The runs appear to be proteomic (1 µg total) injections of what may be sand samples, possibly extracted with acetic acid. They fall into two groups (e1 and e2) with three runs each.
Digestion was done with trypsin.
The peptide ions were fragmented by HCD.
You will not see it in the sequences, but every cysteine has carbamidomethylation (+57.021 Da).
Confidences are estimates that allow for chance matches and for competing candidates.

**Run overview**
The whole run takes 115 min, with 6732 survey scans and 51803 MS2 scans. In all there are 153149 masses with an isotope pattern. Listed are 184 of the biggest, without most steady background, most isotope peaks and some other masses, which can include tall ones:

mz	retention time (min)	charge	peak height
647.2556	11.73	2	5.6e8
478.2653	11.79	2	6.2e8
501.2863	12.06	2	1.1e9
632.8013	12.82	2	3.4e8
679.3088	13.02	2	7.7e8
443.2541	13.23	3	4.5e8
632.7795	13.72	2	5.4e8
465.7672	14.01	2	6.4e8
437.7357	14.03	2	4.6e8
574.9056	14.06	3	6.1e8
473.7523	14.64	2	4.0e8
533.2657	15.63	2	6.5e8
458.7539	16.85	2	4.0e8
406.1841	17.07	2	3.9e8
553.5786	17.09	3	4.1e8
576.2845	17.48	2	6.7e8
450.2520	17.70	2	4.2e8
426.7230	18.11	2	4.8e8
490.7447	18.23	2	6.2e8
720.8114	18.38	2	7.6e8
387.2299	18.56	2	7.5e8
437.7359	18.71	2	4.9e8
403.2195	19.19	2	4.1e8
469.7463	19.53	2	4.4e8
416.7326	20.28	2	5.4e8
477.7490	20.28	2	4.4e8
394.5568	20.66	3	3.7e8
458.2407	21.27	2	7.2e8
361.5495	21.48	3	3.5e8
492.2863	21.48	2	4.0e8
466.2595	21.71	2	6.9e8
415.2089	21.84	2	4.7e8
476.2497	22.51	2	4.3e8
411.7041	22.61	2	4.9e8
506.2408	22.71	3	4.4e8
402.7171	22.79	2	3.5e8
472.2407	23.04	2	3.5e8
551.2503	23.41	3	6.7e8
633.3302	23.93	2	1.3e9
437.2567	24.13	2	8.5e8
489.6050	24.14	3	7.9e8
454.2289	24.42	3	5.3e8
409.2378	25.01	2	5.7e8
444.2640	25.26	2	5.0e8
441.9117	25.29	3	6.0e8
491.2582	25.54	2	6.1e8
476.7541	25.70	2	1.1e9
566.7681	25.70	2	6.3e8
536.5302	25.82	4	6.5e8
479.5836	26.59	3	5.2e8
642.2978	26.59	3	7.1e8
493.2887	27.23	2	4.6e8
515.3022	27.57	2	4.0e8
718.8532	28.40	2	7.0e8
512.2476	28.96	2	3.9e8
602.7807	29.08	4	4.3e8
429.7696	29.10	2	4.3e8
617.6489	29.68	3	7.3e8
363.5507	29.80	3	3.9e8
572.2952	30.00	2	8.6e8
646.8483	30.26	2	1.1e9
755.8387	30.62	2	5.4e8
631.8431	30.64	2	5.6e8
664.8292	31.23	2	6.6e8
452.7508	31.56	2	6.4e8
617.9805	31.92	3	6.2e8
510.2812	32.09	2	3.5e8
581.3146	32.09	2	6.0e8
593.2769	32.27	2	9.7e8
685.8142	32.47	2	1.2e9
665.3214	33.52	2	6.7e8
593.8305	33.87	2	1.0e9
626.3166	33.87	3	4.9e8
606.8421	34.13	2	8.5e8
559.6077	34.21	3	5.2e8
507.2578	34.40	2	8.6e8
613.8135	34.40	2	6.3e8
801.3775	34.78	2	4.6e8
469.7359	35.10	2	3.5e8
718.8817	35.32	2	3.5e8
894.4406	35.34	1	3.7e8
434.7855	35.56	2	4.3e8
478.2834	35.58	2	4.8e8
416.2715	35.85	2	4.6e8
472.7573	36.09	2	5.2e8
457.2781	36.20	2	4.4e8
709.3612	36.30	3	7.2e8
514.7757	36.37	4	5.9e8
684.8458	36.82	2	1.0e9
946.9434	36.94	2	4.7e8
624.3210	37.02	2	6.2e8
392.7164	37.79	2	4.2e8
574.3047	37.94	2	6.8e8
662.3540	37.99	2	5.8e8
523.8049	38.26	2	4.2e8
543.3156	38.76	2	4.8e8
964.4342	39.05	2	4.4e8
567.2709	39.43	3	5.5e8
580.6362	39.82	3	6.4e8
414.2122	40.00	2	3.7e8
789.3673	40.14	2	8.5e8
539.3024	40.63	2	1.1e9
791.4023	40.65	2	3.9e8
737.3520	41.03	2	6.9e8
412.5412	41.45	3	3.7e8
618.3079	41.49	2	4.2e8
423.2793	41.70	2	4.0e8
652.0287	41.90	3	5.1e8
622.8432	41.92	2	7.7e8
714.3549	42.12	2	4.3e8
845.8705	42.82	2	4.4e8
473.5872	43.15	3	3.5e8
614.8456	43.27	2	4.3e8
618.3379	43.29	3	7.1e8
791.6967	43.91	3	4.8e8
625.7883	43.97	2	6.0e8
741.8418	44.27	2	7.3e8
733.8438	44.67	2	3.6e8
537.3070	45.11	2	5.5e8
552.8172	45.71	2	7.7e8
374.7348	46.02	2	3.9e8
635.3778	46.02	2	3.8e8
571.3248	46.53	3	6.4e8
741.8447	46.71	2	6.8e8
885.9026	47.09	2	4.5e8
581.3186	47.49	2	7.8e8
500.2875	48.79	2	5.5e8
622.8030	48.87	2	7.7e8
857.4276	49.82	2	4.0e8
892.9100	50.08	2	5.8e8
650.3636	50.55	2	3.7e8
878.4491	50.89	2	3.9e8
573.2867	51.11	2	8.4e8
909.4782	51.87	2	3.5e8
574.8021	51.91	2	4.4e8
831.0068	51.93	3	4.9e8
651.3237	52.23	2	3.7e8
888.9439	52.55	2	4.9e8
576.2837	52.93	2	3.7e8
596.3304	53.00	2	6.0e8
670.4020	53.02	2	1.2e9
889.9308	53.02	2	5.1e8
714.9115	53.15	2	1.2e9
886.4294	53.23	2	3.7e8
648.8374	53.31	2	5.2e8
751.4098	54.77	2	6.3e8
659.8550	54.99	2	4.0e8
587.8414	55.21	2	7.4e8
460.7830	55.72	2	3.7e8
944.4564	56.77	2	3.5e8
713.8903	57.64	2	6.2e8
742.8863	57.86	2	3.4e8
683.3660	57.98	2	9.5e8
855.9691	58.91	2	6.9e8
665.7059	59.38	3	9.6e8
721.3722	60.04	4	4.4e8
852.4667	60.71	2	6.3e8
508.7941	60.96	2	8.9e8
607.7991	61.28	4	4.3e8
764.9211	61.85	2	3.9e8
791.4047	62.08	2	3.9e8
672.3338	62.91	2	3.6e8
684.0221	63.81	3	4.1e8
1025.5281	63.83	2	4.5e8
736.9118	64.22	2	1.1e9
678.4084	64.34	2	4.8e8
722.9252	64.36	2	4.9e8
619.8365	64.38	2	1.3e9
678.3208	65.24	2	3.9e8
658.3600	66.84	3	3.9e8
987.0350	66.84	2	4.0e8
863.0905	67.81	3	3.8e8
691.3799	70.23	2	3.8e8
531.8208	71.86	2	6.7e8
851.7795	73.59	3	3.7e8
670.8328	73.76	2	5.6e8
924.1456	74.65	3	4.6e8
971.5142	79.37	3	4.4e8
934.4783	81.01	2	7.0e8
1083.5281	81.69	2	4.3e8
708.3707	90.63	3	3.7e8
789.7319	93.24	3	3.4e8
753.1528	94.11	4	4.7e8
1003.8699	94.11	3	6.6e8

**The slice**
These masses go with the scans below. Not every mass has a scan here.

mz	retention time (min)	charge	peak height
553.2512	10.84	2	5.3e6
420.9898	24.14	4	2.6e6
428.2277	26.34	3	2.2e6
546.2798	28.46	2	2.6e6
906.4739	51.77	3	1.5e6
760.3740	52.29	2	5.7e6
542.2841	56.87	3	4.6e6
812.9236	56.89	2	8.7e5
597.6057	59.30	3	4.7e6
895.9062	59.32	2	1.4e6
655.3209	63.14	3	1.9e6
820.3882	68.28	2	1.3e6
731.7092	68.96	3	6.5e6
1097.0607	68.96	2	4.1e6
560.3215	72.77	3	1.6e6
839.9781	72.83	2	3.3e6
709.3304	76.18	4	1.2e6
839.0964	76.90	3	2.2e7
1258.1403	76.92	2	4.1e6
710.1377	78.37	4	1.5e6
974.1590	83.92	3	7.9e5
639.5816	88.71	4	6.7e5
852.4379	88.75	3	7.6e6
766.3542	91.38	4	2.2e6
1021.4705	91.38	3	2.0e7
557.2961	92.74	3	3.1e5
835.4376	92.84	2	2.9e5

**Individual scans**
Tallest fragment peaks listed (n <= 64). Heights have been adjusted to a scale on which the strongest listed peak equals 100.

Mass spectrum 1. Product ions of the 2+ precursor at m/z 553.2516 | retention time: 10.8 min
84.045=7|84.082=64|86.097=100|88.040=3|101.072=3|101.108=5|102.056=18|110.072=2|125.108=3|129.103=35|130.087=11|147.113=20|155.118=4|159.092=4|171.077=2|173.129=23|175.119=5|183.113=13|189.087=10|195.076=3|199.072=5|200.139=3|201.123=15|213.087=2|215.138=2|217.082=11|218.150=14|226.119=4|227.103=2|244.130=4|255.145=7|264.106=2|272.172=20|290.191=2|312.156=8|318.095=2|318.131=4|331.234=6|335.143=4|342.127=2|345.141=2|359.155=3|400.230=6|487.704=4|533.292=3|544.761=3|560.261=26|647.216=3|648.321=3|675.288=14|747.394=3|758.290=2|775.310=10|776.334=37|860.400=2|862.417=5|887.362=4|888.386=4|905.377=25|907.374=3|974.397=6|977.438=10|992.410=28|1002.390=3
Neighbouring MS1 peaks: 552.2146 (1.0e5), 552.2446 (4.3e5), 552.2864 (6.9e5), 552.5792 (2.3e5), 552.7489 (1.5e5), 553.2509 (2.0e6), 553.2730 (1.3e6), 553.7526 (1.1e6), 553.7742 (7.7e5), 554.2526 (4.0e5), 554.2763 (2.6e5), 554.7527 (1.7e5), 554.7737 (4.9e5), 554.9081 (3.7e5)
Identified fragments:
| m/z | ion |
|---|---|
| 84.05 | immonium E-H2O |
| 86.10 | immonium L/I |
| 88.04 | immonium D |
| 101.07 | immonium Q |
| 102.06 | immonium E |
| 173.13 | a2 |
| 175.12 | y1 |
| 183.11 | b2-H2O |
| 189.09 | int SE-CO |
| 199.07 | int SE-H2O |
| 201.12 | b2 |
| 217.08 | int SE |
| 226.12 | int QP |
| 255.15 | y2-NH3 |
| 272.17 | y2 |
| 312.16 | b3-H2O |
| 318.13 | int SET |
| 400.23 | y3 |
| 487.70 | y8-H2O++ |
| 560.26 | y4 |
| 675.29 | y5 |
| 776.33 | y6 |
| 887.36 | y7-H2O |
| 905.38 | y7 |
| 974.40 | y8-H2O |
| 992.41 | y8 |
Potential peptides:
  LSETDCQPR, 99%
Likely co-fragmented peptide: KDDVDSDIAK, 2+, precursor 553.27. Ions: y1 147.11, y2 218.15, b2 244.13, y3 331.23, b3 359.16, y5 533.29, y6 648.32, b7 775.31, y8 862.42, y9 977.44

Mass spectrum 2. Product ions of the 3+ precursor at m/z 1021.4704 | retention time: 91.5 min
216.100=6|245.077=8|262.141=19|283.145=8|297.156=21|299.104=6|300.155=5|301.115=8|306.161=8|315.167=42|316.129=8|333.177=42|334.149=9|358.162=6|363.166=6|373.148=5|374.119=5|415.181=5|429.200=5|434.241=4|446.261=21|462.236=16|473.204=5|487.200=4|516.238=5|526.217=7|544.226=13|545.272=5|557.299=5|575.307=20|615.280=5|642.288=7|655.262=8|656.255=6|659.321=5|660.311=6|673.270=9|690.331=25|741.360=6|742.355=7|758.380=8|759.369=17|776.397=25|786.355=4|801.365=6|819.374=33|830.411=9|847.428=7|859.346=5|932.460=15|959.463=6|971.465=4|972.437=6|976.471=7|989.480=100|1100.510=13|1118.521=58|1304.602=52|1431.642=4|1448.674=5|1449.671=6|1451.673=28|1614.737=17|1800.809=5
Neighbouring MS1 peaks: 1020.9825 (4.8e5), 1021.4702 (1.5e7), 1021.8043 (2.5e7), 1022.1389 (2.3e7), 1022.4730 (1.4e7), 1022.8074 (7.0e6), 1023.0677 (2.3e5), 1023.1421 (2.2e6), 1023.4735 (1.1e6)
Identified fragments:
| m/z | ion |
|---|---|
| 216.10 | int TN |
| 245.08 | int ED |
| 262.14 | y2 |
| 297.16 | b3-H2O |
| 300.16 | int VAE |
| 301.12 | int NGE |
| 315.17 | b3 |
| 316.13 | int WE |
| 333.18 | y3 |
| 358.16 | int LED |
| 363.17 | int FTN |
| 374.12 | int EDE |
| 415.18 | int GLED |
| 429.20 | int EGLE |
| 434.24 | a4 |
| 446.26 | y4 |
| 462.24 | b4 |
| 545.27 | b5-H2O |
| 557.30 | y5-H2O |
| 575.31 | y5 |
| 659.32 | b6-H2O |
| 690.33 | y6 |
| 758.38 | b7-H2O |
| 759.37 | b7-NH3 |
| 776.40 | b7 |
| 801.37 | y7-H2O |
| 819.37 | y7 |
| 830.41 | b8-NH3 |
| 847.43 | b8 |
| 932.46 | y8 |
| 971.47 | y9-H2O |
| 976.47 | b9 |
| 989.48 | y9 |
| 1100.51 | y10-H2O |
| 1118.52 | y10 |
| 1304.60 | y11 |
| 1431.64 | b14-NH3 |
| 1448.67 | b14 |
| 1449.67 | b14 isotope |
| 1451.67 | y12 |
| 1614.74 | y13 |
| 1800.81 | y15 |
Potential peptides:
  NSIFTNVAETANGEYFWEGLEDEIADK, 99%

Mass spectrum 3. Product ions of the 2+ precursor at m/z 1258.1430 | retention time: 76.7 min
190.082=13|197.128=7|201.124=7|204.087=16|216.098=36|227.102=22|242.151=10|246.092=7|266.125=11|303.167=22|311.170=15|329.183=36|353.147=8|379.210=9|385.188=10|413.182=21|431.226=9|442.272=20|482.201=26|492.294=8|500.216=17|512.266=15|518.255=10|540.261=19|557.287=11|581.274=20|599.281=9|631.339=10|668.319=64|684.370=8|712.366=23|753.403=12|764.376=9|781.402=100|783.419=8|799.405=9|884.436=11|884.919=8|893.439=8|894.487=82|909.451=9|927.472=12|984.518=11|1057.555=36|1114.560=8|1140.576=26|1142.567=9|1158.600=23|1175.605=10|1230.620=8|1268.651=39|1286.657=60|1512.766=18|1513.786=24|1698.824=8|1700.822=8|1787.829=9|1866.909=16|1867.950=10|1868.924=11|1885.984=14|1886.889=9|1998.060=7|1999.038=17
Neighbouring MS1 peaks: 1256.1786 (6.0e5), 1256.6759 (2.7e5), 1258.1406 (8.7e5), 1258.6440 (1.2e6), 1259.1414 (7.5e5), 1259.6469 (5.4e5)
Identified fragments:
| m/z | ion |
|---|---|
| 190.08 | y2 |
| 201.12 | int LS |
| 216.10 | int SQ |
| 227.10 | int PE |
| 242.15 | int QI |
| 266.13 | int HQ |
| 303.17 | y3 |
| 311.17 | int LSQ-H2O |
| 329.18 | int LSQ |
| 379.21 | int LHQ |
| 385.19 | b4-H2O |
| 413.18 | int PEW |
| 431.23 | y4 |
| 492.29 | int LHQI |
| 500.22 | int PEWS |
| 512.27 | a5 |
| 518.26 | y5 |
| 540.26 | b5 |
| 599.28 | int PEWSV |
| 631.34 | y6 |
| 668.32 | b6 |
| 712.37 | int PEWSVL |
| 764.38 | b7-NH3 |
| 781.40 | b7 |
| 884.44 | b15-H2O++ |
| 884.92 | b15-NH3++ |
| 893.44 | b15++ |
| 894.49 | b8 |
| 1057.56 | b9 |
| 1114.56 | y10-H2O |
| 1140.58 | b10-H2O |
| 1158.60 | b10 |
| 1268.65 | b11-H2O |
| 1286.66 | b11 |
| 1512.77 | b13 |
| 1698.82 | b14 |
| 1866.91 | b16-H2O |
Potential peptides:
  MSALHQIIYTQPEWSVLSQIGN, 99%

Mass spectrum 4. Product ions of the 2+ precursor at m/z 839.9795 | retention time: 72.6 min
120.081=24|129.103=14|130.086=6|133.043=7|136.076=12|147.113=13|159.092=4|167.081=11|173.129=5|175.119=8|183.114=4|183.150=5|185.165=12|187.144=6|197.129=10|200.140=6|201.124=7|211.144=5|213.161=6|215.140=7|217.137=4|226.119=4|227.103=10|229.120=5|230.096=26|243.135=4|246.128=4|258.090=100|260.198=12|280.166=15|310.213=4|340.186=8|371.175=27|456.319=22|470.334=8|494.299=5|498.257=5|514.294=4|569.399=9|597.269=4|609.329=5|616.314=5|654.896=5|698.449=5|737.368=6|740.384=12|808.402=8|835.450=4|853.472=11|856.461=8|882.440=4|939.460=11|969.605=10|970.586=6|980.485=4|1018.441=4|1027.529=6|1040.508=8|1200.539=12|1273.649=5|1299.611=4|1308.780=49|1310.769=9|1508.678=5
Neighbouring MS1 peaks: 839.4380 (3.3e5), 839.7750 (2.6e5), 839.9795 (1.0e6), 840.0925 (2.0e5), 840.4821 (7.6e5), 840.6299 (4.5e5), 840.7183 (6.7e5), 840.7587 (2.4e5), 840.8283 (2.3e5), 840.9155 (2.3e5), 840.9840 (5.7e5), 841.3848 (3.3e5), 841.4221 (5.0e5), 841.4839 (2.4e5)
Identified fragments:
| m/z | ion |
|---|---|
| 129.10 | y1-H2O |
| 130.09 | y1-NH3 |
| 133.04 | immonium C(cam) |
| 147.11 | y1 |
| 183.15 | int IP-CO |
| 185.17 | int VI-CO |
| 187.14 | int TI-CO |
| 197.13 | int PV |
| 211.14 | int IP |
| 213.16 | int VI |
| 215.14 | int TI |
| 227.10 | int PE |
| 230.10 | a2 |
| 243.14 | int EL |
| 258.09 | b2 |
| 260.20 | y2 |
| 310.21 | int LPV |
| 340.19 | int IPE |
| 371.18 | b3 |
| 456.32 | y4 |
| 498.26 | int PELGT |
| 569.40 | y5 |
| 597.27 | b5 |
| 654.90 | y12++ |
| 698.45 | y6 |
| 969.61 | y9 |
| 1308.78 | y12 |
Potential peptides:
  PCIPELGTIELPVIK, 99%

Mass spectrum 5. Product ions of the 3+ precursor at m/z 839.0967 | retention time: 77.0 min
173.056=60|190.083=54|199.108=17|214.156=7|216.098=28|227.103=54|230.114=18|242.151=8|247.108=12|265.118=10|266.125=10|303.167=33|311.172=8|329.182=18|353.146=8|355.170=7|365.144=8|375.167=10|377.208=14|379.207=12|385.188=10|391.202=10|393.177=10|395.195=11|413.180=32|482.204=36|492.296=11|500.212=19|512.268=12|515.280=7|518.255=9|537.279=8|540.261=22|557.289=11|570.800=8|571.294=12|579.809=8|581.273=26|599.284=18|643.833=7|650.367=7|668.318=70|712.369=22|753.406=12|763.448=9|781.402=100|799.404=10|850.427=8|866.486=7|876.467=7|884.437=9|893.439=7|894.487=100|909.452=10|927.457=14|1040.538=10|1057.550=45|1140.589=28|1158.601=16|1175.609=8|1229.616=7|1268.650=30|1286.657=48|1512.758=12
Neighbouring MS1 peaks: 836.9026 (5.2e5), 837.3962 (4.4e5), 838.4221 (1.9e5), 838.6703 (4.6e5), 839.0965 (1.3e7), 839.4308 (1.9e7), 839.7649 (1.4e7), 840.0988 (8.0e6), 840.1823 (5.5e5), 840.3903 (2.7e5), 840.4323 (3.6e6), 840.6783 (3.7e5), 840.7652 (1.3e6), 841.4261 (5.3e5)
The same neutral mass as scan 3, at another charge and at about the same time. Shared peaks include that scan's b9, b10, b11, b13, b15++, y2, y3 and y5.
Identified fragments:
| m/z | ion |
|---|---|
| 173.06 | y2-NH3 |
| 190.08 | y2 |
| 199.11 | int PE-CO |
| 214.16 | int QI-CO |
| 216.10 | int SQ |
| 227.10 | int PE |
| 230.11 | int TQ |
| 242.15 | int QI |
| 247.11 | int YT-H2O |
| 265.12 | int YT |
| 266.13 | int HQ |
| 303.17 | y3 |
| 311.17 | int LSQ-H2O |
| 329.18 | int LSQ |
| 375.17 | int YTQ-H2O |
| 379.21 | int LHQ |
| 385.19 | b4-H2O |
| 391.20 | b7++ |
| 393.18 | int YTQ |
| 413.18 | int PEW |
| 492.30 | int LHQI |
| 500.21 | int PEWS |
| 512.27 | a5 |
| 518.26 | y5 |
| 540.26 | b5 |
| 570.80 | b10-H2O++ |
| 571.29 | b10-NH3++ |
| 579.81 | b10++ |
| 599.28 | int PEWSV |
| 643.83 | b11++ |
| 668.32 | b6 |
| 712.37 | int PEWSVL |
| 753.41 | a7 |
| 781.40 | b7 |
| 884.44 | b15-H2O++ |
| 893.44 | b15++ |
| 894.49 | b8 |
| 1057.55 | b9 |
| 1140.59 | b10-H2O |
| 1158.60 | b10 |
| 1229.62 | y11 |
| 1268.65 | b11-H2O |
| 1286.66 | b11 |
| 1512.76 | b13 |
Potential peptides:
  MSALHQIIYTQPEWSVLSQIGN, 99%

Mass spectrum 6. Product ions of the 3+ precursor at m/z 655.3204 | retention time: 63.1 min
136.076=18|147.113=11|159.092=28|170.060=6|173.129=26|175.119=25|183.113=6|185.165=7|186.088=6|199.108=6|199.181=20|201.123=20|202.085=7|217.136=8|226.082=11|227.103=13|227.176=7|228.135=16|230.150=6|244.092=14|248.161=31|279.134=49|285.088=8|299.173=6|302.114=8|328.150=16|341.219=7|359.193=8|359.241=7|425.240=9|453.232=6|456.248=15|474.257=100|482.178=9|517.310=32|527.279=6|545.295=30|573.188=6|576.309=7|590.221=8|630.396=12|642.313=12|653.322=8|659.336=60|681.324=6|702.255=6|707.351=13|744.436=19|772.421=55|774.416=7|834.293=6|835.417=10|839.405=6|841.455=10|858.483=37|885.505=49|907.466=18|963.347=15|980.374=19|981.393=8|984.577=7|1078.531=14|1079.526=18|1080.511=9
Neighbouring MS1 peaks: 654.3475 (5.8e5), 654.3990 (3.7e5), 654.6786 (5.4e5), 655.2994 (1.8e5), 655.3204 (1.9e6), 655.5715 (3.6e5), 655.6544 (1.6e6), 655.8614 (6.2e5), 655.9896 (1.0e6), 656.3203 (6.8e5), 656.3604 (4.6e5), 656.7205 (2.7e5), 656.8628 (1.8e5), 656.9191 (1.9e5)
Identified fragments:
| m/z | ion |
|---|---|
| 147.11 | y1 |
| 159.09 | immonium W |
| 186.09 | int NA |
| 199.11 | int PE-CO |
| 199.18 | int LL-CO |
| 226.08 | int NE-H2O |
| 227.10 | int PE |
| 227.18 | int LL |
| 228.14 | int LN |
| 230.15 | y2-H2O |
| 244.09 | int NE |
| 248.16 | y2 |
| 299.17 | int LNA |
| 302.11 | b2 |
| 328.15 | int PET |
| 341.22 | int LLN |
| 359.19 | y3-H2O |
| 456.25 | y4-H2O |
| 474.26 | y4 |
| 527.28 | y5-H2O |
| 545.30 | y5 |
| 590.22 | b5 |
| 642.31 | y6-NH3 |
| 659.34 | y6 |
| 772.42 | y7 |
| 885.51 | y8 |
| 963.35 | b8-NH3 |
| 980.37 | b8 |
| 984.58 | y9 |
Potential peptides:
  WDSNSFNEVLLNAPETK, 99%

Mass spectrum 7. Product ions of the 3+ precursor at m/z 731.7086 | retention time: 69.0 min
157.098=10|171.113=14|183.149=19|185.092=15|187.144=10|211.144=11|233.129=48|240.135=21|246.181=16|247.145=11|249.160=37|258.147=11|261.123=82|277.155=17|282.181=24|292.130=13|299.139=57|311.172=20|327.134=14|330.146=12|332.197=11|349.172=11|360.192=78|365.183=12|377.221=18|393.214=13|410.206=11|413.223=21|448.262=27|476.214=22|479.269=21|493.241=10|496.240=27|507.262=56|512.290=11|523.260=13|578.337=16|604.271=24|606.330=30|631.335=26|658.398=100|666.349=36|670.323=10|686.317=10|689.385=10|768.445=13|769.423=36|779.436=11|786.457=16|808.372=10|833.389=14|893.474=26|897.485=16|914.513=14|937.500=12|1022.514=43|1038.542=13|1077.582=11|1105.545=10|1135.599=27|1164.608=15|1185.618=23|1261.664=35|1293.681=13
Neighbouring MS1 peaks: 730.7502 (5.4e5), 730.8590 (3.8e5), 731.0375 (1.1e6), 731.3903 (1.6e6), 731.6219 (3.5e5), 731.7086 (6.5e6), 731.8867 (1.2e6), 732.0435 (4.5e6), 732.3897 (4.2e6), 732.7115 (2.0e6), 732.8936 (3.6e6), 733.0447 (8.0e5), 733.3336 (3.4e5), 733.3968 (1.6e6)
Identified fragments:
| m/z | ion |
|---|---|
| 246.18 | y2 |
| 282.18 | int PIA |
| 299.14 | a2 |
| 327.13 | b2 |
| 360.19 | y3-NH3 |
| 377.22 | y3 |
| 410.21 | int YVF |
| 413.22 | int PIAM |
| 448.26 | y4 |
| 476.21 | int PSYQ |
| 507.26 | int PYVF |
| 512.29 | int PIAMV |
| 523.26 | int YPYV |
| 604.27 | int PSYQQ |
| 606.33 | int PYVFV |
| 631.34 | y11++ |
| 658.40 | y6 |
| 686.32 | b5 |
| 769.42 | y7-NH3 |
| 786.46 | y7 |
| 833.39 | b6 |
| 897.49 | y8-NH3 |
| 914.51 | y8 |
| 1077.58 | y9 |
| 1164.61 | y10 |
| 1261.66 | y11 |
Potential peptides:
  YYPYVFVPSYQQPIAMVK, 99%
Likely co-fragmented peptide: GLSALENLGLFSDK, 2+, precursor 732.39. Ions: b2 171.11, b3 258.15, y3 349.17, y4 496.24, y6 666.35, y7 779.44, y8 893.47, y9 1022.51, y10 1135.60

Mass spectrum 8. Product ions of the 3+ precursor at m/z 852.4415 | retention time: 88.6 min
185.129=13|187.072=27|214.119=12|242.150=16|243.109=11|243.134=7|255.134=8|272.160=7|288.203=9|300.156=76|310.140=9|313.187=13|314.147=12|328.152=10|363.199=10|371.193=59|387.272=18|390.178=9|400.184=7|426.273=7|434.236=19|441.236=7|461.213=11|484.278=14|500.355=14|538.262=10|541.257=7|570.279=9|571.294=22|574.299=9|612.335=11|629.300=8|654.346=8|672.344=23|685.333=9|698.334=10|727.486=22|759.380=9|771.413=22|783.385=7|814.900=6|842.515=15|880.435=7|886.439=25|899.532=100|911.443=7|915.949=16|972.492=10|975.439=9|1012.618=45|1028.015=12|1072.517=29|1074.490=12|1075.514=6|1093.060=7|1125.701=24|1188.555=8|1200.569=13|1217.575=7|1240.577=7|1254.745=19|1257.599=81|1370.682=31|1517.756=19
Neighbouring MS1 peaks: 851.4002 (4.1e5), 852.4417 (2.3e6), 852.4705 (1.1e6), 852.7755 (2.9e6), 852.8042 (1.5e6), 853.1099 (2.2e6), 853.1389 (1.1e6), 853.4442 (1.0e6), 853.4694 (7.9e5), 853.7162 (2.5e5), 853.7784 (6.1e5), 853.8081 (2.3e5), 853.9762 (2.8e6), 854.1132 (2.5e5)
Identified fragments:
| m/z | ion |
|---|---|
| 185.13 | int AL |
| 187.07 | b2 |
| 242.15 | int LQ |
| 243.11 | int NQ |
| 272.16 | a3 |
| 300.16 | b3 |
| 313.19 | int ALQ |
| 314.15 | int ANQ |
| 363.20 | y3 |
| 371.19 | b4 |
| 390.18 | int NQF |
| 426.27 | int LALQ |
| 434.24 | y4 |
| 461.21 | int ANQF |
| 484.28 | b5 |
| 571.29 | y5 |
| 612.34 | b6 |
| 629.30 | y11++ |
| 672.34 | y6 |
| 759.38 | y13++ |
| 771.41 | y7 |
| 814.90 | y14-NH3++ |
| 880.44 | y15++ |
| 886.44 | y8 |
| 915.95 | y16++ |
| 972.49 | y17++ |
| 1028.02 | y18-NH3++ |
| 1072.52 | y9 |
| 1093.06 | y19++ |
| 1200.57 | y10 |
| 1240.58 | y11-NH3 |
| 1257.60 | y11 |
| 1370.68 | y12 |
| 1517.76 | y13 |
Potential peptides:
  DALALQIANQFIGQWDVTHATSR, 99%
Likely co-fragmented peptide: VNPTELEQYNIEILGDNLIVIR, 3+, precursor 852.46. Ions: b2 214.12, y2 288.20, y3 387.27, y4 500.36, b6 654.35, y6 727.49, b7 783.39, y7 842.52, y8 899.53, b8 911.44, y9 1012.62, y10 1125.70, b10 1188.56, y11 1254.75

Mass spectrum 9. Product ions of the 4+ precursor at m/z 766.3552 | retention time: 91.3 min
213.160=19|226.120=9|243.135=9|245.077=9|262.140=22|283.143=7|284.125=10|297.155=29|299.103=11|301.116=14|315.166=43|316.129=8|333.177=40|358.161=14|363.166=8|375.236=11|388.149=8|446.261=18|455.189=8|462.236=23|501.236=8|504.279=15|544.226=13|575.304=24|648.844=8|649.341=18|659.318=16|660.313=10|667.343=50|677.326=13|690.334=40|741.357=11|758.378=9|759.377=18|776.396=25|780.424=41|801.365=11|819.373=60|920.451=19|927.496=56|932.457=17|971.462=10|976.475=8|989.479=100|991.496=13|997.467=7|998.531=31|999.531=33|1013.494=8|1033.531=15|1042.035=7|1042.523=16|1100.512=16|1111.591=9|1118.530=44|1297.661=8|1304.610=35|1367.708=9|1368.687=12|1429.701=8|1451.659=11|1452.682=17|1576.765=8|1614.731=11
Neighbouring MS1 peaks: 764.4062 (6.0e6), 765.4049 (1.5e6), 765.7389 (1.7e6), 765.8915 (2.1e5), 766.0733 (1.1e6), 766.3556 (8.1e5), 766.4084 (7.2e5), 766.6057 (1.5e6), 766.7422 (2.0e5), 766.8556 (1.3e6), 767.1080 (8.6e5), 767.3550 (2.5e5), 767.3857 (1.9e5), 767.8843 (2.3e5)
Same neutral mass as scan 2, at another charge and at about the same time. Recurring here: that scan's y6, y7, y8, y9, y10, y11, y12 and y13.
Identified fragments:
| m/z | ion |
|---|---|
| 243.14 | int LE |
| 245.08 | int ED |
| 262.14 | y2 |
| 297.16 | b3-H2O |
| 301.12 | int NGE |
| 315.17 | b3 |
| 316.13 | int WE |
| 333.18 | y3 |
| 358.16 | int LED |
| 363.17 | int FTN |
| 446.26 | y4 |
| 462.24 | b4 |
| 575.30 | y5 |
| 659.32 | b6-H2O |
| 677.33 | b6 |
| 690.33 | y6 |
| 758.38 | b7-H2O |
| 776.40 | b7 |
| 801.37 | y7-H2O |
| 819.37 | y7 |
| 932.46 | y8 |
| 971.46 | y9-H2O |
| 976.48 | b9 |
| 989.48 | y9 |
| 1100.51 | y10-H2O |
| 1118.53 | y10 |
| 1304.61 | y11 |
| 1451.66 | y12 |
| 1614.73 | y13 |
Potential peptides:
  NSIFTNVAETANGEYFWEGLEDEIADK, 99%
Likely co-fragmented peptide: VLAQGIHFSASNAAFLYETVR, 3+, precursor 765.40. Ions: b2 213.16, y3 375.24, y4 504.28, y5 667.34, y6 780.42, y7 927.50, y8 998.53, b11 1111.59, b14 1367.71

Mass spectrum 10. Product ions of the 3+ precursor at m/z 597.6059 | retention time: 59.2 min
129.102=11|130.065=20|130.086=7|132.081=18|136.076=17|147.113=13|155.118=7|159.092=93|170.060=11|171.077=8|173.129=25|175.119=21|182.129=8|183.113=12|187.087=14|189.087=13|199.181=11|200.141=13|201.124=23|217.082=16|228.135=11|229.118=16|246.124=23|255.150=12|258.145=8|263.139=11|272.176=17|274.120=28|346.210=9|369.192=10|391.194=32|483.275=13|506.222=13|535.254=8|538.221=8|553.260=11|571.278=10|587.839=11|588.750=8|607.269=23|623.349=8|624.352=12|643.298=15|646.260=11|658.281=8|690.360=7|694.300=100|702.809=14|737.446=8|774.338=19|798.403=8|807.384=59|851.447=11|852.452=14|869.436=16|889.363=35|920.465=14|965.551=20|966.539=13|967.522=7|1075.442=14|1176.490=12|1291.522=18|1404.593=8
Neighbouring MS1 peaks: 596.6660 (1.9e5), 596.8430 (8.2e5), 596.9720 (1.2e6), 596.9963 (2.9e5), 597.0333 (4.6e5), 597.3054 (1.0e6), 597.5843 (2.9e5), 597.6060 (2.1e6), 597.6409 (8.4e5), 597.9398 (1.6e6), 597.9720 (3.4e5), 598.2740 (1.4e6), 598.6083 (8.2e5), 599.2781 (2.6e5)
Identified fragments:
| m/z | ion |
|---|---|
| 129.10 | y1-H2O |
| 130.09 | y1-NH3 |
| 147.11 | y1 |
| 159.09 | immonium W |
| 173.13 | a2 |
| 183.11 | b2-H2O |
| 201.12 | b2 |
| 229.12 | int LD |
| 246.12 | int SW-CO |
| 258.15 | y2-NH3 |
| 274.12 | int SW |
| 346.21 | y3 |
| 369.19 | b3-H2O |
| 483.28 | y4 |
| 538.22 | y8++ |
| 588.75 | y9++ |
| 643.30 | y5 |
| 646.26 | y10++ |
| 694.30 | y11-NH3++ |
| 702.81 | y11++ |
| 774.34 | y6 |
| 889.36 | y7 |
| 1075.44 | y8 |
| 1176.49 | y9 |
| 1291.52 | y10 |
| 1404.59 | y11 |
Potential peptides:
  LSWLDTWDMCHAQK, 99%
Likely co-fragmented peptide: TDGPTVINALISTDSER, 3+, precursor 596.97. Ions: y1 175.12, b2 217.08, y3 391.19, y4 506.22, y5 607.27, b8 798.40, y7 807.38, b9 869.44, y8 920.47

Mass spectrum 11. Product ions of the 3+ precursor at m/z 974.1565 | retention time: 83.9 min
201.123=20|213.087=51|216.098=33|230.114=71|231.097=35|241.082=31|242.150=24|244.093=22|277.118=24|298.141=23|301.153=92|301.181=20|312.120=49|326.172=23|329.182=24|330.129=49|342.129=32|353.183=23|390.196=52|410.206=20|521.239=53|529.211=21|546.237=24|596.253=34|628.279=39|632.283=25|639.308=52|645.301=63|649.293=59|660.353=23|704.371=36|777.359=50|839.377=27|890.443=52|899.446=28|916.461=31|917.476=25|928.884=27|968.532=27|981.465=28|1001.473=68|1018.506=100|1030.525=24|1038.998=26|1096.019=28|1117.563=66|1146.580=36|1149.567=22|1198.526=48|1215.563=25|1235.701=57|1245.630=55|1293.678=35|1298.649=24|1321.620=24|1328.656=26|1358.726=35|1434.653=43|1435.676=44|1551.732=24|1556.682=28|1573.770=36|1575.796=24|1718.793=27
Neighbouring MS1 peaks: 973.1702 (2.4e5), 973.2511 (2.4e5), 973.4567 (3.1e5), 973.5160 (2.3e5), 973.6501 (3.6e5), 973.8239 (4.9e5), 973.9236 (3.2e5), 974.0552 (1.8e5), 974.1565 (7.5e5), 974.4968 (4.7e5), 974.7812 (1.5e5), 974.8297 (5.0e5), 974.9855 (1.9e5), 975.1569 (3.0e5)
Identified fragments:
| m/z | ion |
|---|---|
| 201.12 | int SL |
| 213.09 | b2-NH3 |
| 216.10 | int SQ |
| 230.11 | b2 |
| 231.10 | int TE |
| 242.15 | int QL |
| 244.09 | int NE |
| 301.15 | b3 |
| 329.18 | int LSQ |
| 390.20 | y3 |
| 521.24 | y4 |
| 529.21 | b5-NH3 |
| 546.24 | b5 |
| 628.28 | b6-NH3 |
| 632.28 | y5-NH3 |
| 645.30 | b6 |
| 649.29 | y5 |
| 777.36 | y6 |
| 890.44 | y7 |
| 899.45 | b9-NH3 |
| 916.46 | b9 |
| 1001.47 | y8-NH3 |
| 1018.51 | y8 |
| 1117.56 | y9 |
| 1215.56 | b12-H2O |
| 1245.63 | y10 |
| 1328.66 | b13-H2O |
| 1358.73 | y11 |
| 1573.77 | y13 |
Potential peptides:
  TQAMNVGTLTESLSQLQVQLQQMNEK via the M+1 peak, 90%
  TQAMNVGTLTESLSQ[Deamidated]LQVQLQQMNEK, 5%
A deamidated peptide is hard to tell from a heavier isotope of the unmodified one.

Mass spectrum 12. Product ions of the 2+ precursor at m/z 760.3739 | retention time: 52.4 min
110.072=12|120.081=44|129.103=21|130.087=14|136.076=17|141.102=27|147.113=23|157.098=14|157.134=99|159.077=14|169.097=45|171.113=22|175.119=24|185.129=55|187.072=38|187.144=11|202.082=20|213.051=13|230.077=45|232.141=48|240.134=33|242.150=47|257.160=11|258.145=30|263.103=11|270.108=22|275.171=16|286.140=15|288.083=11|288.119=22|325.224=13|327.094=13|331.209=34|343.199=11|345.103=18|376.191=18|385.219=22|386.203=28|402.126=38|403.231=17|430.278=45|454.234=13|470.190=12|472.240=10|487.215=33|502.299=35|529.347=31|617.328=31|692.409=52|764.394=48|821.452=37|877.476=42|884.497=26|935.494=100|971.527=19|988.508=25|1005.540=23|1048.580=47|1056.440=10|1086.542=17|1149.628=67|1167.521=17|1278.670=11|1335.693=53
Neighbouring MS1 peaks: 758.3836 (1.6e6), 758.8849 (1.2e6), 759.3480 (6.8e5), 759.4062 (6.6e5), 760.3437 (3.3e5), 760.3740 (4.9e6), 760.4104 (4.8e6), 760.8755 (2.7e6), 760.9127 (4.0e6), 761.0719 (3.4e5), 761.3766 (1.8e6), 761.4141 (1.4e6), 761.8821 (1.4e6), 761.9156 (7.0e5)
Identified fragments:
| m/z | ion |
|---|---|
| 120.08 | immonium F |
| 129.10 | y1-H2O |
| 130.09 | y1-NH3 |
| 147.11 | y1 |
| 202.08 | a2 |
| 213.05 | b2-NH3 |
| 230.08 | b2 |
| 257.16 | y2-H2O |
| 258.15 | y2-NH3 |
| 275.17 | y2 |
| 286.14 | int DGL |
| 288.08 | int DDG |
| 327.09 | b3-H2O |
| 345.10 | b3 |
| 385.22 | y3-H2O |
| 386.20 | y3-NH3 |
| 402.13 | b4 |
| 403.23 | y3 |
| 502.30 | y4 |
| 617.33 | y5 |
| 764.39 | y6 |
| 877.48 | y7 |
| 988.51 | y8-NH3 |
| 1005.54 | y8 |
Potential peptides:
  NDDGLQLFDVQQK, 99%
Likely co-fragmented peptide: ALGETLNEYVVVGR, 2+, precursor 760.41. Ions: y1 175.12, b2 185.13, y2 232.14, b3 242.15, y3 331.21, y4 430.28, b5 472.24, y5 529.35, y6 692.41, y7 821.45, y8 935.49, y9 1048.58, y10 1149.63, y11 1278.67, y12 1335.69

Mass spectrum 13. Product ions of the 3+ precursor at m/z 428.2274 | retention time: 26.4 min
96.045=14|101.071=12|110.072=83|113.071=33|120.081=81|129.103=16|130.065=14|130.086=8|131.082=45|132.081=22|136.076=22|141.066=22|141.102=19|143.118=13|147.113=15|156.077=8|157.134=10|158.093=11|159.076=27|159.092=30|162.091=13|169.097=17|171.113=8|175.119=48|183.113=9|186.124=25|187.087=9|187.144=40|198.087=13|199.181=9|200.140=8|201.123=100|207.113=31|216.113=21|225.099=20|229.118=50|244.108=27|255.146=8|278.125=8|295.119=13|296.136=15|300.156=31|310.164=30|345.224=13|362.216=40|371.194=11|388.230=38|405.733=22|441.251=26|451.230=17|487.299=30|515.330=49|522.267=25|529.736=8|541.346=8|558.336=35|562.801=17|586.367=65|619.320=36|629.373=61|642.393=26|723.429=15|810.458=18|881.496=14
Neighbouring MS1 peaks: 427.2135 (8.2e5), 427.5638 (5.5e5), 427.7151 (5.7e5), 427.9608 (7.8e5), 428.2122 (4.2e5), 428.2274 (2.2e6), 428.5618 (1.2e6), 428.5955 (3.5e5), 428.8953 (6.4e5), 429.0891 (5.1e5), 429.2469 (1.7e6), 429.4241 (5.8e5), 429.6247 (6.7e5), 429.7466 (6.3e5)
Identified fragments:
| m/z | ion |
|---|---|
| 110.07 | immonium H |
| 131.08 | a2 |
| 141.07 | b2-H2O |
| 158.09 | y1-NH3 |
| 159.08 | b2 |
| 159.09 | immonium W |
| 175.12 | y1 |
| 198.09 | b3-H2O |
| 278.13 | int ASH-H2O |
| 296.14 | int ASH |
| 345.22 | y3 |
| 362.22 | y7++ |
| 405.73 | y8++ |
| 441.25 | y9++ |
| 515.33 | y5 |
| 562.80 | y11++ |
| 586.37 | y6 |
| 723.43 | y7 |
| 810.46 | y8 |
| 881.50 | y9 |
Potential peptides:
  GTGWASHAGIAVR, 99%

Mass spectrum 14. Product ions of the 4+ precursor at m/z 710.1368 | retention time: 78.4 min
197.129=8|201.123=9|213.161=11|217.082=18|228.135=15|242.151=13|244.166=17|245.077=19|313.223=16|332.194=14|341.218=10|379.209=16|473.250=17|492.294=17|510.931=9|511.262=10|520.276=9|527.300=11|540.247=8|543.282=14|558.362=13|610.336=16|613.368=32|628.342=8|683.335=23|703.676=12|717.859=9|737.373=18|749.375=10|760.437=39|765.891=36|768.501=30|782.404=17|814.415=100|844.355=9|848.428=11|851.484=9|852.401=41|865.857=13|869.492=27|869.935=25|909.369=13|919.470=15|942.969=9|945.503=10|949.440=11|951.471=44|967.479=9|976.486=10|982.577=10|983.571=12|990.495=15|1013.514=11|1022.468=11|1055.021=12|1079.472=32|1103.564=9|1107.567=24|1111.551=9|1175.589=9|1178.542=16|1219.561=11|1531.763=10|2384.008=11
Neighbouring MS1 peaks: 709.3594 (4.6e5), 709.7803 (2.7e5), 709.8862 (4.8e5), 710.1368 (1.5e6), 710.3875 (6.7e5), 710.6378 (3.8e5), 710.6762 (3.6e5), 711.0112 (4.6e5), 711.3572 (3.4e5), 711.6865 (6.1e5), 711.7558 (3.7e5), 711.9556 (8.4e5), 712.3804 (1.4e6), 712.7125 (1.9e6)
Identified fragments:
| m/z | ion |
|---|---|
| 201.12 | y2-NH3 |
| 228.14 | b3 |
| 313.22 | a4 |
| 332.19 | y4 |
| 341.22 | b4 |
| 510.93 | y15+++ |
| 511.26 | y15+++ isotope |
| 520.28 | y6 |
| 527.30 | b5 |
| 543.28 | y16+++ |
| 610.34 | b6-H2O |
| 628.34 | b6 |
| 683.34 | y7 |
| 765.89 | y15++ |
| 782.40 | y8 |
| 814.42 | y16++ |
| 851.48 | b8-H2O |
| 869.49 | b8 |
| 869.94 | y17-NH3++ |
| 919.47 | y9 |
| 982.58 | b9 |
| 983.57 | b9 isotope |
| 990.50 | y10 |
| 1103.56 | y11 |
Potential peptides:
  LGGIWTLQLVQPPGLCLAHVYSTGGAK via the M+1 peak, 98%

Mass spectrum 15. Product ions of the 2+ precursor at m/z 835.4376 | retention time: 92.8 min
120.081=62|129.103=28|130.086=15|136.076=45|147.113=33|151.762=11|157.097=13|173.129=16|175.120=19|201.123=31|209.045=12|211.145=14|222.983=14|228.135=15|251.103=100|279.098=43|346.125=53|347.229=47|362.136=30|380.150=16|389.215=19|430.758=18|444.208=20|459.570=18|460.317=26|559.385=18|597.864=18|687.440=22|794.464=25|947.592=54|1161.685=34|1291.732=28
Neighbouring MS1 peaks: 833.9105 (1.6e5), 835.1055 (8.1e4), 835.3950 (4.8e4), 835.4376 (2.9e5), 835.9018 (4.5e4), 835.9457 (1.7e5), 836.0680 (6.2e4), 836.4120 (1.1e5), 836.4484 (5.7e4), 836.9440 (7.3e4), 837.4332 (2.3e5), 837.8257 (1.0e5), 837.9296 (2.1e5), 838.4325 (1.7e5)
Identified fragments:
| m/z | ion |
|---|---|
| 120.08 | immonium F |
| 129.10 | y1-H2O |
| 130.09 | y1-NH3 |
| 136.08 | immonium Y |
| 147.11 | y1 |
| 173.13 | int LS-CO |
| 201.12 | int LS |
| 228.14 | int QV |
| 251.10 | a2 |
| 279.10 | b2 |
| 346.13 | int TED |
| 347.23 | y3 |
| 362.14 | b3-H2O |
| 380.15 | b3 |
| 460.32 | y4 |
| 559.39 | y5 |
| 687.44 | y6 |
| 947.59 | y8 |
| 1161.69 | y10 |
Potential peptides:
  DYTEDVLFQVLSLK, 99%

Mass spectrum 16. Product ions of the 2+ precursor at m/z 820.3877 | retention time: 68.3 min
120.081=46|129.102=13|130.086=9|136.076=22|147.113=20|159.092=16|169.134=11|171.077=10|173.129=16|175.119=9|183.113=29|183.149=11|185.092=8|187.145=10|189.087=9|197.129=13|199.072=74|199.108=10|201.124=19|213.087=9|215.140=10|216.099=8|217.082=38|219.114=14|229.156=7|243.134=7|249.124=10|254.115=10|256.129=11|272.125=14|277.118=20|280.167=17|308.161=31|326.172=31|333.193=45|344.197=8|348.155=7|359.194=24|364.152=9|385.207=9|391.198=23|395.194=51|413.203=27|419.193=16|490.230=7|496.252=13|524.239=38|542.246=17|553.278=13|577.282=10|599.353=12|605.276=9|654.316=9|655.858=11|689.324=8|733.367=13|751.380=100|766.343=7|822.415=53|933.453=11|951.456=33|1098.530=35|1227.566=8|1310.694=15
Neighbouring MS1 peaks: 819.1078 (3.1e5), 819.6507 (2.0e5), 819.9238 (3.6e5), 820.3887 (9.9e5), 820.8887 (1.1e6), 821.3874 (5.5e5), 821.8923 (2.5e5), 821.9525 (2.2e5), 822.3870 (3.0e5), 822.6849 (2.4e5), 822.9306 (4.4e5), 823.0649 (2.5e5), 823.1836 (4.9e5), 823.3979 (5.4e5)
Identified fragments:
| m/z | ion |
|---|---|
| 120.08 | immonium F |
| 129.10 | y1-H2O |
| 130.09 | y1-NH3 |
| 136.08 | immonium Y |
| 147.11 | y1 |
| 159.09 | immonium W |
| 173.13 | int LS-CO |
| 183.11 | int LS-H2O |
| 185.09 | a2 |
| 187.15 | int TL-CO |
| 189.09 | int SE-CO |
| 197.13 | int TL-H2O |
| 199.07 | int SE-H2O |
| 199.11 | int PT |
| 201.12 | int LS |
| 213.09 | b2 |
| 215.14 | int TL |
| 217.08 | int SE |
| 249.12 | int EF-CO |
| 256.13 | int PTG |
| 277.12 | int EF |
| 308.16 | b3-H2O |
| 326.17 | b3 |
| 333.19 | y2 |
| 348.16 | int FEA |
| 364.15 | int SEF |
| 385.21 | a4 |
| 395.19 | b4-H2O |
| 413.20 | b4 |
| 419.19 | int PTGY |
| 496.25 | y3 |
| 524.24 | b5-H2O |
| 542.25 | b5 |
| 553.28 | y4 |
| 605.28 | y10-H2O++ |
| 689.32 | b6 |
| 733.37 | y6-H2O |
| 751.38 | y6 |
| 822.42 | y7 |
| 933.45 | y8-H2O |
| 951.46 | y8 |
| 1098.53 | y9 |
| 1227.57 | y10 |
Potential peptides:
  [Gln->pyro-Glu]-QTLSEFEAPTGYWK, 99%

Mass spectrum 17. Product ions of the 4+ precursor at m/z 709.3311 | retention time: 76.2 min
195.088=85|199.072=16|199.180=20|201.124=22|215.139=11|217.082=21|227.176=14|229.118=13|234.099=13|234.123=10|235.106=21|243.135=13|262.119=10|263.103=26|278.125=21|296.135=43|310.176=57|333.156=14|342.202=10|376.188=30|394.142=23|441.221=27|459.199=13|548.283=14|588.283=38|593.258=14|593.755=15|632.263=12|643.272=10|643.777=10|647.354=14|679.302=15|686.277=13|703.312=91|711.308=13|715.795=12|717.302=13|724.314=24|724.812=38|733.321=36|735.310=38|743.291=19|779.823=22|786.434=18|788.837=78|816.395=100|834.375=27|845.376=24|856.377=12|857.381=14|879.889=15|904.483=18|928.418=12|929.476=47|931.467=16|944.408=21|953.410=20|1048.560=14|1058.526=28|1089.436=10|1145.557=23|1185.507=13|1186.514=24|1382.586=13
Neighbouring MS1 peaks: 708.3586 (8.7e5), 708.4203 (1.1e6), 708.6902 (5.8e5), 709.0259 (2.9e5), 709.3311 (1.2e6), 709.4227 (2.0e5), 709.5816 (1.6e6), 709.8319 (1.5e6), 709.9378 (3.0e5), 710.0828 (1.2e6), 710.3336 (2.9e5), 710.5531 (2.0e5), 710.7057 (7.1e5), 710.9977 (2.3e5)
Identified fragments:
| m/z | ion |
|---|---|
| 195.09 | b2 |
| 199.07 | int SE-H2O |
| 199.18 | int LI-CO |
| 201.12 | int LS |
| 215.14 | int EL-CO |
| 217.08 | int SE |
| 227.18 | int LI |
| 229.12 | int ID |
| 235.11 | int DF-CO |
| 243.14 | int EL |
| 263.10 | int DF |
| 278.13 | b3-H2O |
| 296.14 | b3 |
| 310.18 | y2 |
| 342.20 | int LID |
| 376.19 | int EFV |
| 394.14 | int DFM |
| 441.22 | y3 |
| 459.20 | b4 |
| 588.28 | y4 |
| 643.27 | b11++ |
| 643.78 | b11++ isotope |
| 686.28 | y5-NH3 |
| 703.31 | y5 |
| 715.80 | b12-H2O++ |
| 717.30 | b6-H2O |
| 724.81 | b12++ |
| 735.31 | b6 |
| 779.82 | b13-H2O++ |
| 788.84 | b13++ |
| 816.40 | y6 |
| 834.38 | b7 |
| 845.38 | b14++ |
| 879.89 | b15-H2O++ |
| 929.48 | y7 |
| 944.41 | b16-H2O++ |
| 953.41 | b16++ |
| 1058.53 | y8 |
| 1145.56 | y9 |
Potential peptides:
  GHTYEFVGPHCYQLSELIDFMYK, 99%

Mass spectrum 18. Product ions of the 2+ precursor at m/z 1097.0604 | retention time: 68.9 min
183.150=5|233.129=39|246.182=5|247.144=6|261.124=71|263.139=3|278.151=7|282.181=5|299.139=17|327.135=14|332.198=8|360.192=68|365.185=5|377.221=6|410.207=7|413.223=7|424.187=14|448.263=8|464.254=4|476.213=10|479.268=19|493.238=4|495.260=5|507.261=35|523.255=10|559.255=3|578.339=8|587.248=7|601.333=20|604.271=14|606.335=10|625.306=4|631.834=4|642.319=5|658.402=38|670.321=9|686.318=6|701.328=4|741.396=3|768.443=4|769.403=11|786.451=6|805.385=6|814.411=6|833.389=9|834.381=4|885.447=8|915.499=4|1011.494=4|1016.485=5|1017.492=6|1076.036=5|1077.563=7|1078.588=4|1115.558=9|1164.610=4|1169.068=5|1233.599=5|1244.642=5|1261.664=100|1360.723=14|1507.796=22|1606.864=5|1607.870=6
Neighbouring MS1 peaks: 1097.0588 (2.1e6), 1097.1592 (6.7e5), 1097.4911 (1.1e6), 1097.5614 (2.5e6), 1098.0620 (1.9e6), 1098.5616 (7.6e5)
Same neutral mass as scan 7, at another charge and at about the same time. Shared peaks include scan 7's y2, y3, y4, y6, y7, y9, y10 and y11.
Identified fragments:
| m/z | ion |
|---|---|
| 233.13 | int YP-CO |
| 246.18 | y2 |
| 247.14 | int VF |
| 261.12 | int YP |
| 263.14 | int YV |
| 282.18 | int PIA |
| 299.14 | a2 |
| 327.14 | b2 |
| 360.19 | y3-NH3 |
| 377.22 | y3 |
| 410.21 | int YVF |
| 413.22 | int PIAM |
| 424.19 | b3 |
| 448.26 | y4 |
| 476.21 | int PSYQ |
| 507.26 | int PYVF |
| 523.26 | int YPYV |
| 559.26 | a4 |
| 587.25 | b4 |
| 604.27 | int PSYQQ |
| 658.40 | y6 |
| 686.32 | b5 |
| 701.33 | int PSYQQP |
| 786.45 | y7 |
| 833.39 | b6 |
| 1011.49 | b8-H2O |
| 1077.56 | y9 |
| 1164.61 | y10 |
| 1244.64 | y11-NH3 |
| 1261.66 | y11 |
| 1360.72 | y12 |
| 1507.80 | y13 |
| 1606.86 | y14 |
| 1607.87 | y14 isotope |
Potential peptides:
  YYPYVFVPSYQQPIAMVK, 99%

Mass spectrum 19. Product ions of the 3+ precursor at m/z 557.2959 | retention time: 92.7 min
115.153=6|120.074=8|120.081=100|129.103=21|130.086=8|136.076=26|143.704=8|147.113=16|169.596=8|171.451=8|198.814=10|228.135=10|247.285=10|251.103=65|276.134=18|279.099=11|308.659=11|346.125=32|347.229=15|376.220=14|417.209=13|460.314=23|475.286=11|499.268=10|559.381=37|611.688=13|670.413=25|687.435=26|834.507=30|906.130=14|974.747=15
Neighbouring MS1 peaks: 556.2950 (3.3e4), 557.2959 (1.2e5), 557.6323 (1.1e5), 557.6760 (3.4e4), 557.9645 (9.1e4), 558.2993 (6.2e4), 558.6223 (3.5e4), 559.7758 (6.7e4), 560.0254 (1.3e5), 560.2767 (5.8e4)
Same neutral mass as scan 15, in a different charge state and at about the same time. Shared peaks include scan 15's b2, y1, y3, y4, y5 and y6.
Identified fragments:
| m/z | ion |
|---|---|
| 120.08 | immonium F |
| 129.10 | y1-H2O |
| 130.09 | y1-NH3 |
| 136.08 | immonium Y |
| 147.11 | y1 |
| 228.14 | int QV |
| 251.10 | a2 |
| 276.13 | int FQ |
| 279.10 | b2 |
| 346.13 | int TED |
| 347.23 | y3 |
| 460.31 | y4 |
| 559.38 | y5 |
| 670.41 | y6-NH3 |
| 687.44 | y6 |
| 834.51 | y7 |
Potential peptides:
  DYTEDVLFQVLSLK, 99%

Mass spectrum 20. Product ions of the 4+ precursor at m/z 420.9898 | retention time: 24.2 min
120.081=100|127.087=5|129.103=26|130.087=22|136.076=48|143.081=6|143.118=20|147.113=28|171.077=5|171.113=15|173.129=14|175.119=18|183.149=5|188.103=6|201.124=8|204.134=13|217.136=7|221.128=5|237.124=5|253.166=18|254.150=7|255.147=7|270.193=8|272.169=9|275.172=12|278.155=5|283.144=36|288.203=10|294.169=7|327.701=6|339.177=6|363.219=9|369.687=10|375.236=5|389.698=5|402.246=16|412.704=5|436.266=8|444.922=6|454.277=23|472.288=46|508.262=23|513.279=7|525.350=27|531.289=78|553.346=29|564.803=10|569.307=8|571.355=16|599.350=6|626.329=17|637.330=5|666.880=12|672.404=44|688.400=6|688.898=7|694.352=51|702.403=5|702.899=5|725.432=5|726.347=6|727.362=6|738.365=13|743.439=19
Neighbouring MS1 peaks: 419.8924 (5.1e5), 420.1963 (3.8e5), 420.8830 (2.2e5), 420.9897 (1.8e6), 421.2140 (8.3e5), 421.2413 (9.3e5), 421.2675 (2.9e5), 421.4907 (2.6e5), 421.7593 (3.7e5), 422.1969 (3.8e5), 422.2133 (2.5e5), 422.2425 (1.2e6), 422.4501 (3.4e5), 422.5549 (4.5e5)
Identified fragments:
| m/z | ion |
|---|---|
| 120.08 | immonium F |
| 127.09 | b2-NH3++ |
| 129.10 | y1-H2O |
| 130.09 | y1-NH3 |
| 147.11 | y1 |
| 175.12 | b3-H2O++ |
| 253.17 | b2-NH3 |
| 270.19 | b2 |
| 278.16 | y2 |
| 339.18 | y8+++ |
| 402.25 | b7++ |
| 436.27 | b4-H2O |
| 444.92 | b11+++ |
| 454.28 | b4 |
| 508.26 | y8++ |
| 525.35 | a5 |
| 553.35 | b5 |
| 564.80 | y9++ |
| 666.88 | b11++ |
| 702.40 | b12++ |
| 702.90 | b12++ isotope |
Potential peptides:
  IRPSVIHRPFEAMK, 99%

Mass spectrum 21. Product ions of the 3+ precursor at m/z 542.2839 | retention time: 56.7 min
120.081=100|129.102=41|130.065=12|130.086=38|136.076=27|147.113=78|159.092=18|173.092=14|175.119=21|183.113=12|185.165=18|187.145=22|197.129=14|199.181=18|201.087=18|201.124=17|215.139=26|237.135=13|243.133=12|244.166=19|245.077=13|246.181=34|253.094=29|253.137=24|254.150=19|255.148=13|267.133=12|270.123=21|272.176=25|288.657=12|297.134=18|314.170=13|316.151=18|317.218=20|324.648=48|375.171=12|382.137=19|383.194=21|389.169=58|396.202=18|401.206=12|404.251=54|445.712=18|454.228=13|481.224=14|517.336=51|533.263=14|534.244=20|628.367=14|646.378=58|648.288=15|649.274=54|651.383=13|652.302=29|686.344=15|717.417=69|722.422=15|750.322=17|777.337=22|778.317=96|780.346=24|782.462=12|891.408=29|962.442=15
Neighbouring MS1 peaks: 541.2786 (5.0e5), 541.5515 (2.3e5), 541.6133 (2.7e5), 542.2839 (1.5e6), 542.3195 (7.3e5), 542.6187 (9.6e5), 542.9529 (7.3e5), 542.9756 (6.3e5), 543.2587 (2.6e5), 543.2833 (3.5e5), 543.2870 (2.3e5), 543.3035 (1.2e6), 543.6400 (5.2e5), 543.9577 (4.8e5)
Identified fragments:
| m/z | ion |
|---|---|
| 129.10 | y1-H2O |
| 130.09 | y1-NH3 |
| 147.11 | y1 |
| 159.09 | immonium W |
| 173.09 | int AE-CO |
| 183.11 | int LS-H2O |
| 201.09 | int AE |
| 201.12 | int LS |
| 215.14 | int EL-CO |
| 237.14 | int VH |
| 243.13 | int EL |
| 245.08 | int DE |
| 246.18 | y2 |
| 253.09 | int HD |
| 267.13 | b4-H2O++ |
| 297.13 | b2-H2O |
| 314.17 | int ELA |
| 317.22 | y3 |
| 324.65 | b5-H2O++ |
| 382.14 | int HDE |
| 389.17 | b6-H2O++ |
| 396.20 | b3-H2O |
| 401.21 | int AELS |
| 404.25 | y4 |
| 445.71 | b7-H2O++ |
| 517.34 | y5 |
| 533.26 | b4-H2O |
| 534.24 | b4-NH3 |
| 628.37 | y6-H2O |
| 646.38 | y6 |
| 648.29 | b5-H2O |
| 649.27 | b5-NH3 |
| 717.42 | y7 |
| 777.34 | b6-H2O |
| 778.32 | b6-NH3 |
| 891.41 | b7-NH3 |
| 962.44 | b8-NH3 |
Potential peptides:
  QWVHDELAELSAVK, 99%

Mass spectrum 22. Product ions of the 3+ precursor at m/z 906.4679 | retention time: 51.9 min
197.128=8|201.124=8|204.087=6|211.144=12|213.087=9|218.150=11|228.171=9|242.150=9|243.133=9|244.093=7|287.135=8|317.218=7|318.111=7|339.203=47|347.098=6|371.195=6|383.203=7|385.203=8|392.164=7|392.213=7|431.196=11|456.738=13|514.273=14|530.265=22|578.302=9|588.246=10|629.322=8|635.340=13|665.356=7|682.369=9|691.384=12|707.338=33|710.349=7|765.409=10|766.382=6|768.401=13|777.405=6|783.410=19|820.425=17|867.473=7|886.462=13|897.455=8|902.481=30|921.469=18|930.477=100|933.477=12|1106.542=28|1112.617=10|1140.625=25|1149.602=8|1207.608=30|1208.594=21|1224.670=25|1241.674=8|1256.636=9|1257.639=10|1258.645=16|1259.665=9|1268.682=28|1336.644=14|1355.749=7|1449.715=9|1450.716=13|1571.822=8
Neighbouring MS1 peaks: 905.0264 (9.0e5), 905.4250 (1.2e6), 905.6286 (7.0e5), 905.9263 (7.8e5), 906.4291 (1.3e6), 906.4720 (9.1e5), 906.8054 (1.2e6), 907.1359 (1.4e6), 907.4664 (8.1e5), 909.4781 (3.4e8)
Identified fragments:
| m/z | ion |
|---|---|
| 201.12 | y2-NH3 |
| 211.14 | int PL |
| 218.15 | y2 |
| 242.15 | int LQ |
| 243.13 | int LE |
| 287.14 | int TGQ |
| 317.22 | y3 |
| 339.20 | int PLQ |
| 371.20 | int QLE |
| 383.20 | b7-H2O++ |
| 392.21 | b7++ |
| 456.74 | b8-H2O++ |
| 514.27 | b9++ |
| 578.30 | y5 |
| 682.37 | b6 |
| 691.38 | b12++ |
| 707.34 | y6 |
| 765.41 | b7-H2O |
| 766.38 | b7-NH3 |
| 783.41 | b7 |
| 820.43 | y7 |
| 902.48 | a8 |
| 921.47 | y8 |
| 930.48 | b8 |
| 1106.54 | y10 |
| 1112.62 | a10 |
| 1140.63 | b10 |
| 1207.61 | y11 |
| 1268.68 | b11 |
| 1336.64 | y12 |
| 1449.72 | y13 |
| 1450.72 | y13 isotope |
Potential peptides:
  RPAQTQTFPLQLETGQTIECTVAK, 99%

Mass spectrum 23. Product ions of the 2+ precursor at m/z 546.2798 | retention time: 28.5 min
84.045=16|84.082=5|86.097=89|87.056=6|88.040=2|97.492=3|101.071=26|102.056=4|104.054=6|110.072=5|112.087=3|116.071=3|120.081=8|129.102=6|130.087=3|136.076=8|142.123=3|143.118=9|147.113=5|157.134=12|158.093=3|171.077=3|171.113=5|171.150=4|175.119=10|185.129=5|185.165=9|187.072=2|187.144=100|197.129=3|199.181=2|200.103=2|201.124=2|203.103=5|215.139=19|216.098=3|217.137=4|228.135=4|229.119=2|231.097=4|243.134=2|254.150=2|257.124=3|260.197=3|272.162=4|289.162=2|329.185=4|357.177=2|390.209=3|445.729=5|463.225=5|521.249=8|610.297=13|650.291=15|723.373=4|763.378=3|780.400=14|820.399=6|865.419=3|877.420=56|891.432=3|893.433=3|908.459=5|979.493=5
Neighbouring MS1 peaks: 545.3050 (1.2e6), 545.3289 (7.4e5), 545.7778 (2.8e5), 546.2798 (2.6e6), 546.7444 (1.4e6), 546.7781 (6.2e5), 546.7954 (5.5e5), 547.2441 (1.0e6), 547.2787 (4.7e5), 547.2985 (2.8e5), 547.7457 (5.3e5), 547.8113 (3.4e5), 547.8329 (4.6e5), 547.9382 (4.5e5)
Identified fragments:
| m/z | ion |
|---|---|
| 84.05 | immonium E-H2O |
| 86.10 | immonium L/I |
| 87.06 | immonium N |
| 102.06 | immonium E |
| 104.05 | immonium M |
| 112.09 | immonium R-NH3 |
| 143.12 | int LG-CO |
| 158.09 | y1-NH3 |
| 171.11 | int LG |
| 175.12 | y1 |
| 187.14 | a2 |
| 197.13 | b2-H2O |
| 215.14 | b2 |
| 216.10 | int TN |
| 228.14 | int LGG |
| 243.13 | int IE |
| 254.15 | b3-H2O |
| 272.16 | b3 |
| 289.16 | y2 |
| 329.19 | b4 |
| 357.18 | int GGIE |
| 390.21 | y3 |
| 521.25 | y4 |
| 650.29 | y5 |
| 763.38 | y6 |
| 820.40 | y7 |
| 877.42 | y8 |
Potential peptides:
  TLGGIEMTNR, 99%
Likely co-fragmented peptide: IAQGIFSNSR, 2+, precursor 546.80. Ions: b2 185.13, y4 463.23, y5 610.30, y7 780.40, y8 908.46, y9 979.49

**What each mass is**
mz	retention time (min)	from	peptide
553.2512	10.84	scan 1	LSETDCQPR
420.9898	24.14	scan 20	IRPSVIHRPFEAMK
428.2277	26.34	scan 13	GTGWASHAGIAVR
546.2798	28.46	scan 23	TLGGIEMTNR
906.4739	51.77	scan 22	RPAQTQTFPLQLETGQTIECTVAK
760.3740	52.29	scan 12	NDDGLQLFDVQQK
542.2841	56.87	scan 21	QWVHDELAELSAVK
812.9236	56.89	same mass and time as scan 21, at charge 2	QWVHDELAELSAVK
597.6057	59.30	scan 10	LSWLDTWDMCHAQK
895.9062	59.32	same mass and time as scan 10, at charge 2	LSWLDTWDMCHAQK
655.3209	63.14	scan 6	WDSNSFNEVLLNAPETK
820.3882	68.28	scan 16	[Gln->pyro-Glu]-QTLSEFEAPTGYWK
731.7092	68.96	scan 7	YYPYVFVPSYQQPIAMVK
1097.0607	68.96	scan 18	YYPYVFVPSYQQPIAMVK
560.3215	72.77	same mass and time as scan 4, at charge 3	PCIPELGTIELPVIK
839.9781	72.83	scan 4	PCIPELGTIELPVIK
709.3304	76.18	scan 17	GHTYEFVGPHCYQLSELIDFMYK
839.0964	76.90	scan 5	MSALHQIIYTQPEWSVLSQIGN
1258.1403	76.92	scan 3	MSALHQIIYTQPEWSVLSQIGN
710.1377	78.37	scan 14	LGGIWTLQLVQPPGLCLAHVYSTGGAK via the M+1 peak
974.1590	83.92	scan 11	TQAMNVGTLTESLSQLQVQLQQMNEK via the M+1 peak
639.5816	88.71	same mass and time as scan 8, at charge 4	DALALQIANQFIGQWDVTHATSR
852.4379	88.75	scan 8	DALALQIANQFIGQWDVTHATSR
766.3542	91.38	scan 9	NSIFTNVAETANGEYFWEGLEDEIADK
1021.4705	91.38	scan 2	NSIFTNVAETANGEYFWEGLEDEIADK
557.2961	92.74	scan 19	DYTEDVLFQVLSLK
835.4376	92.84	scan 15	DYTEDVLFQVLSLK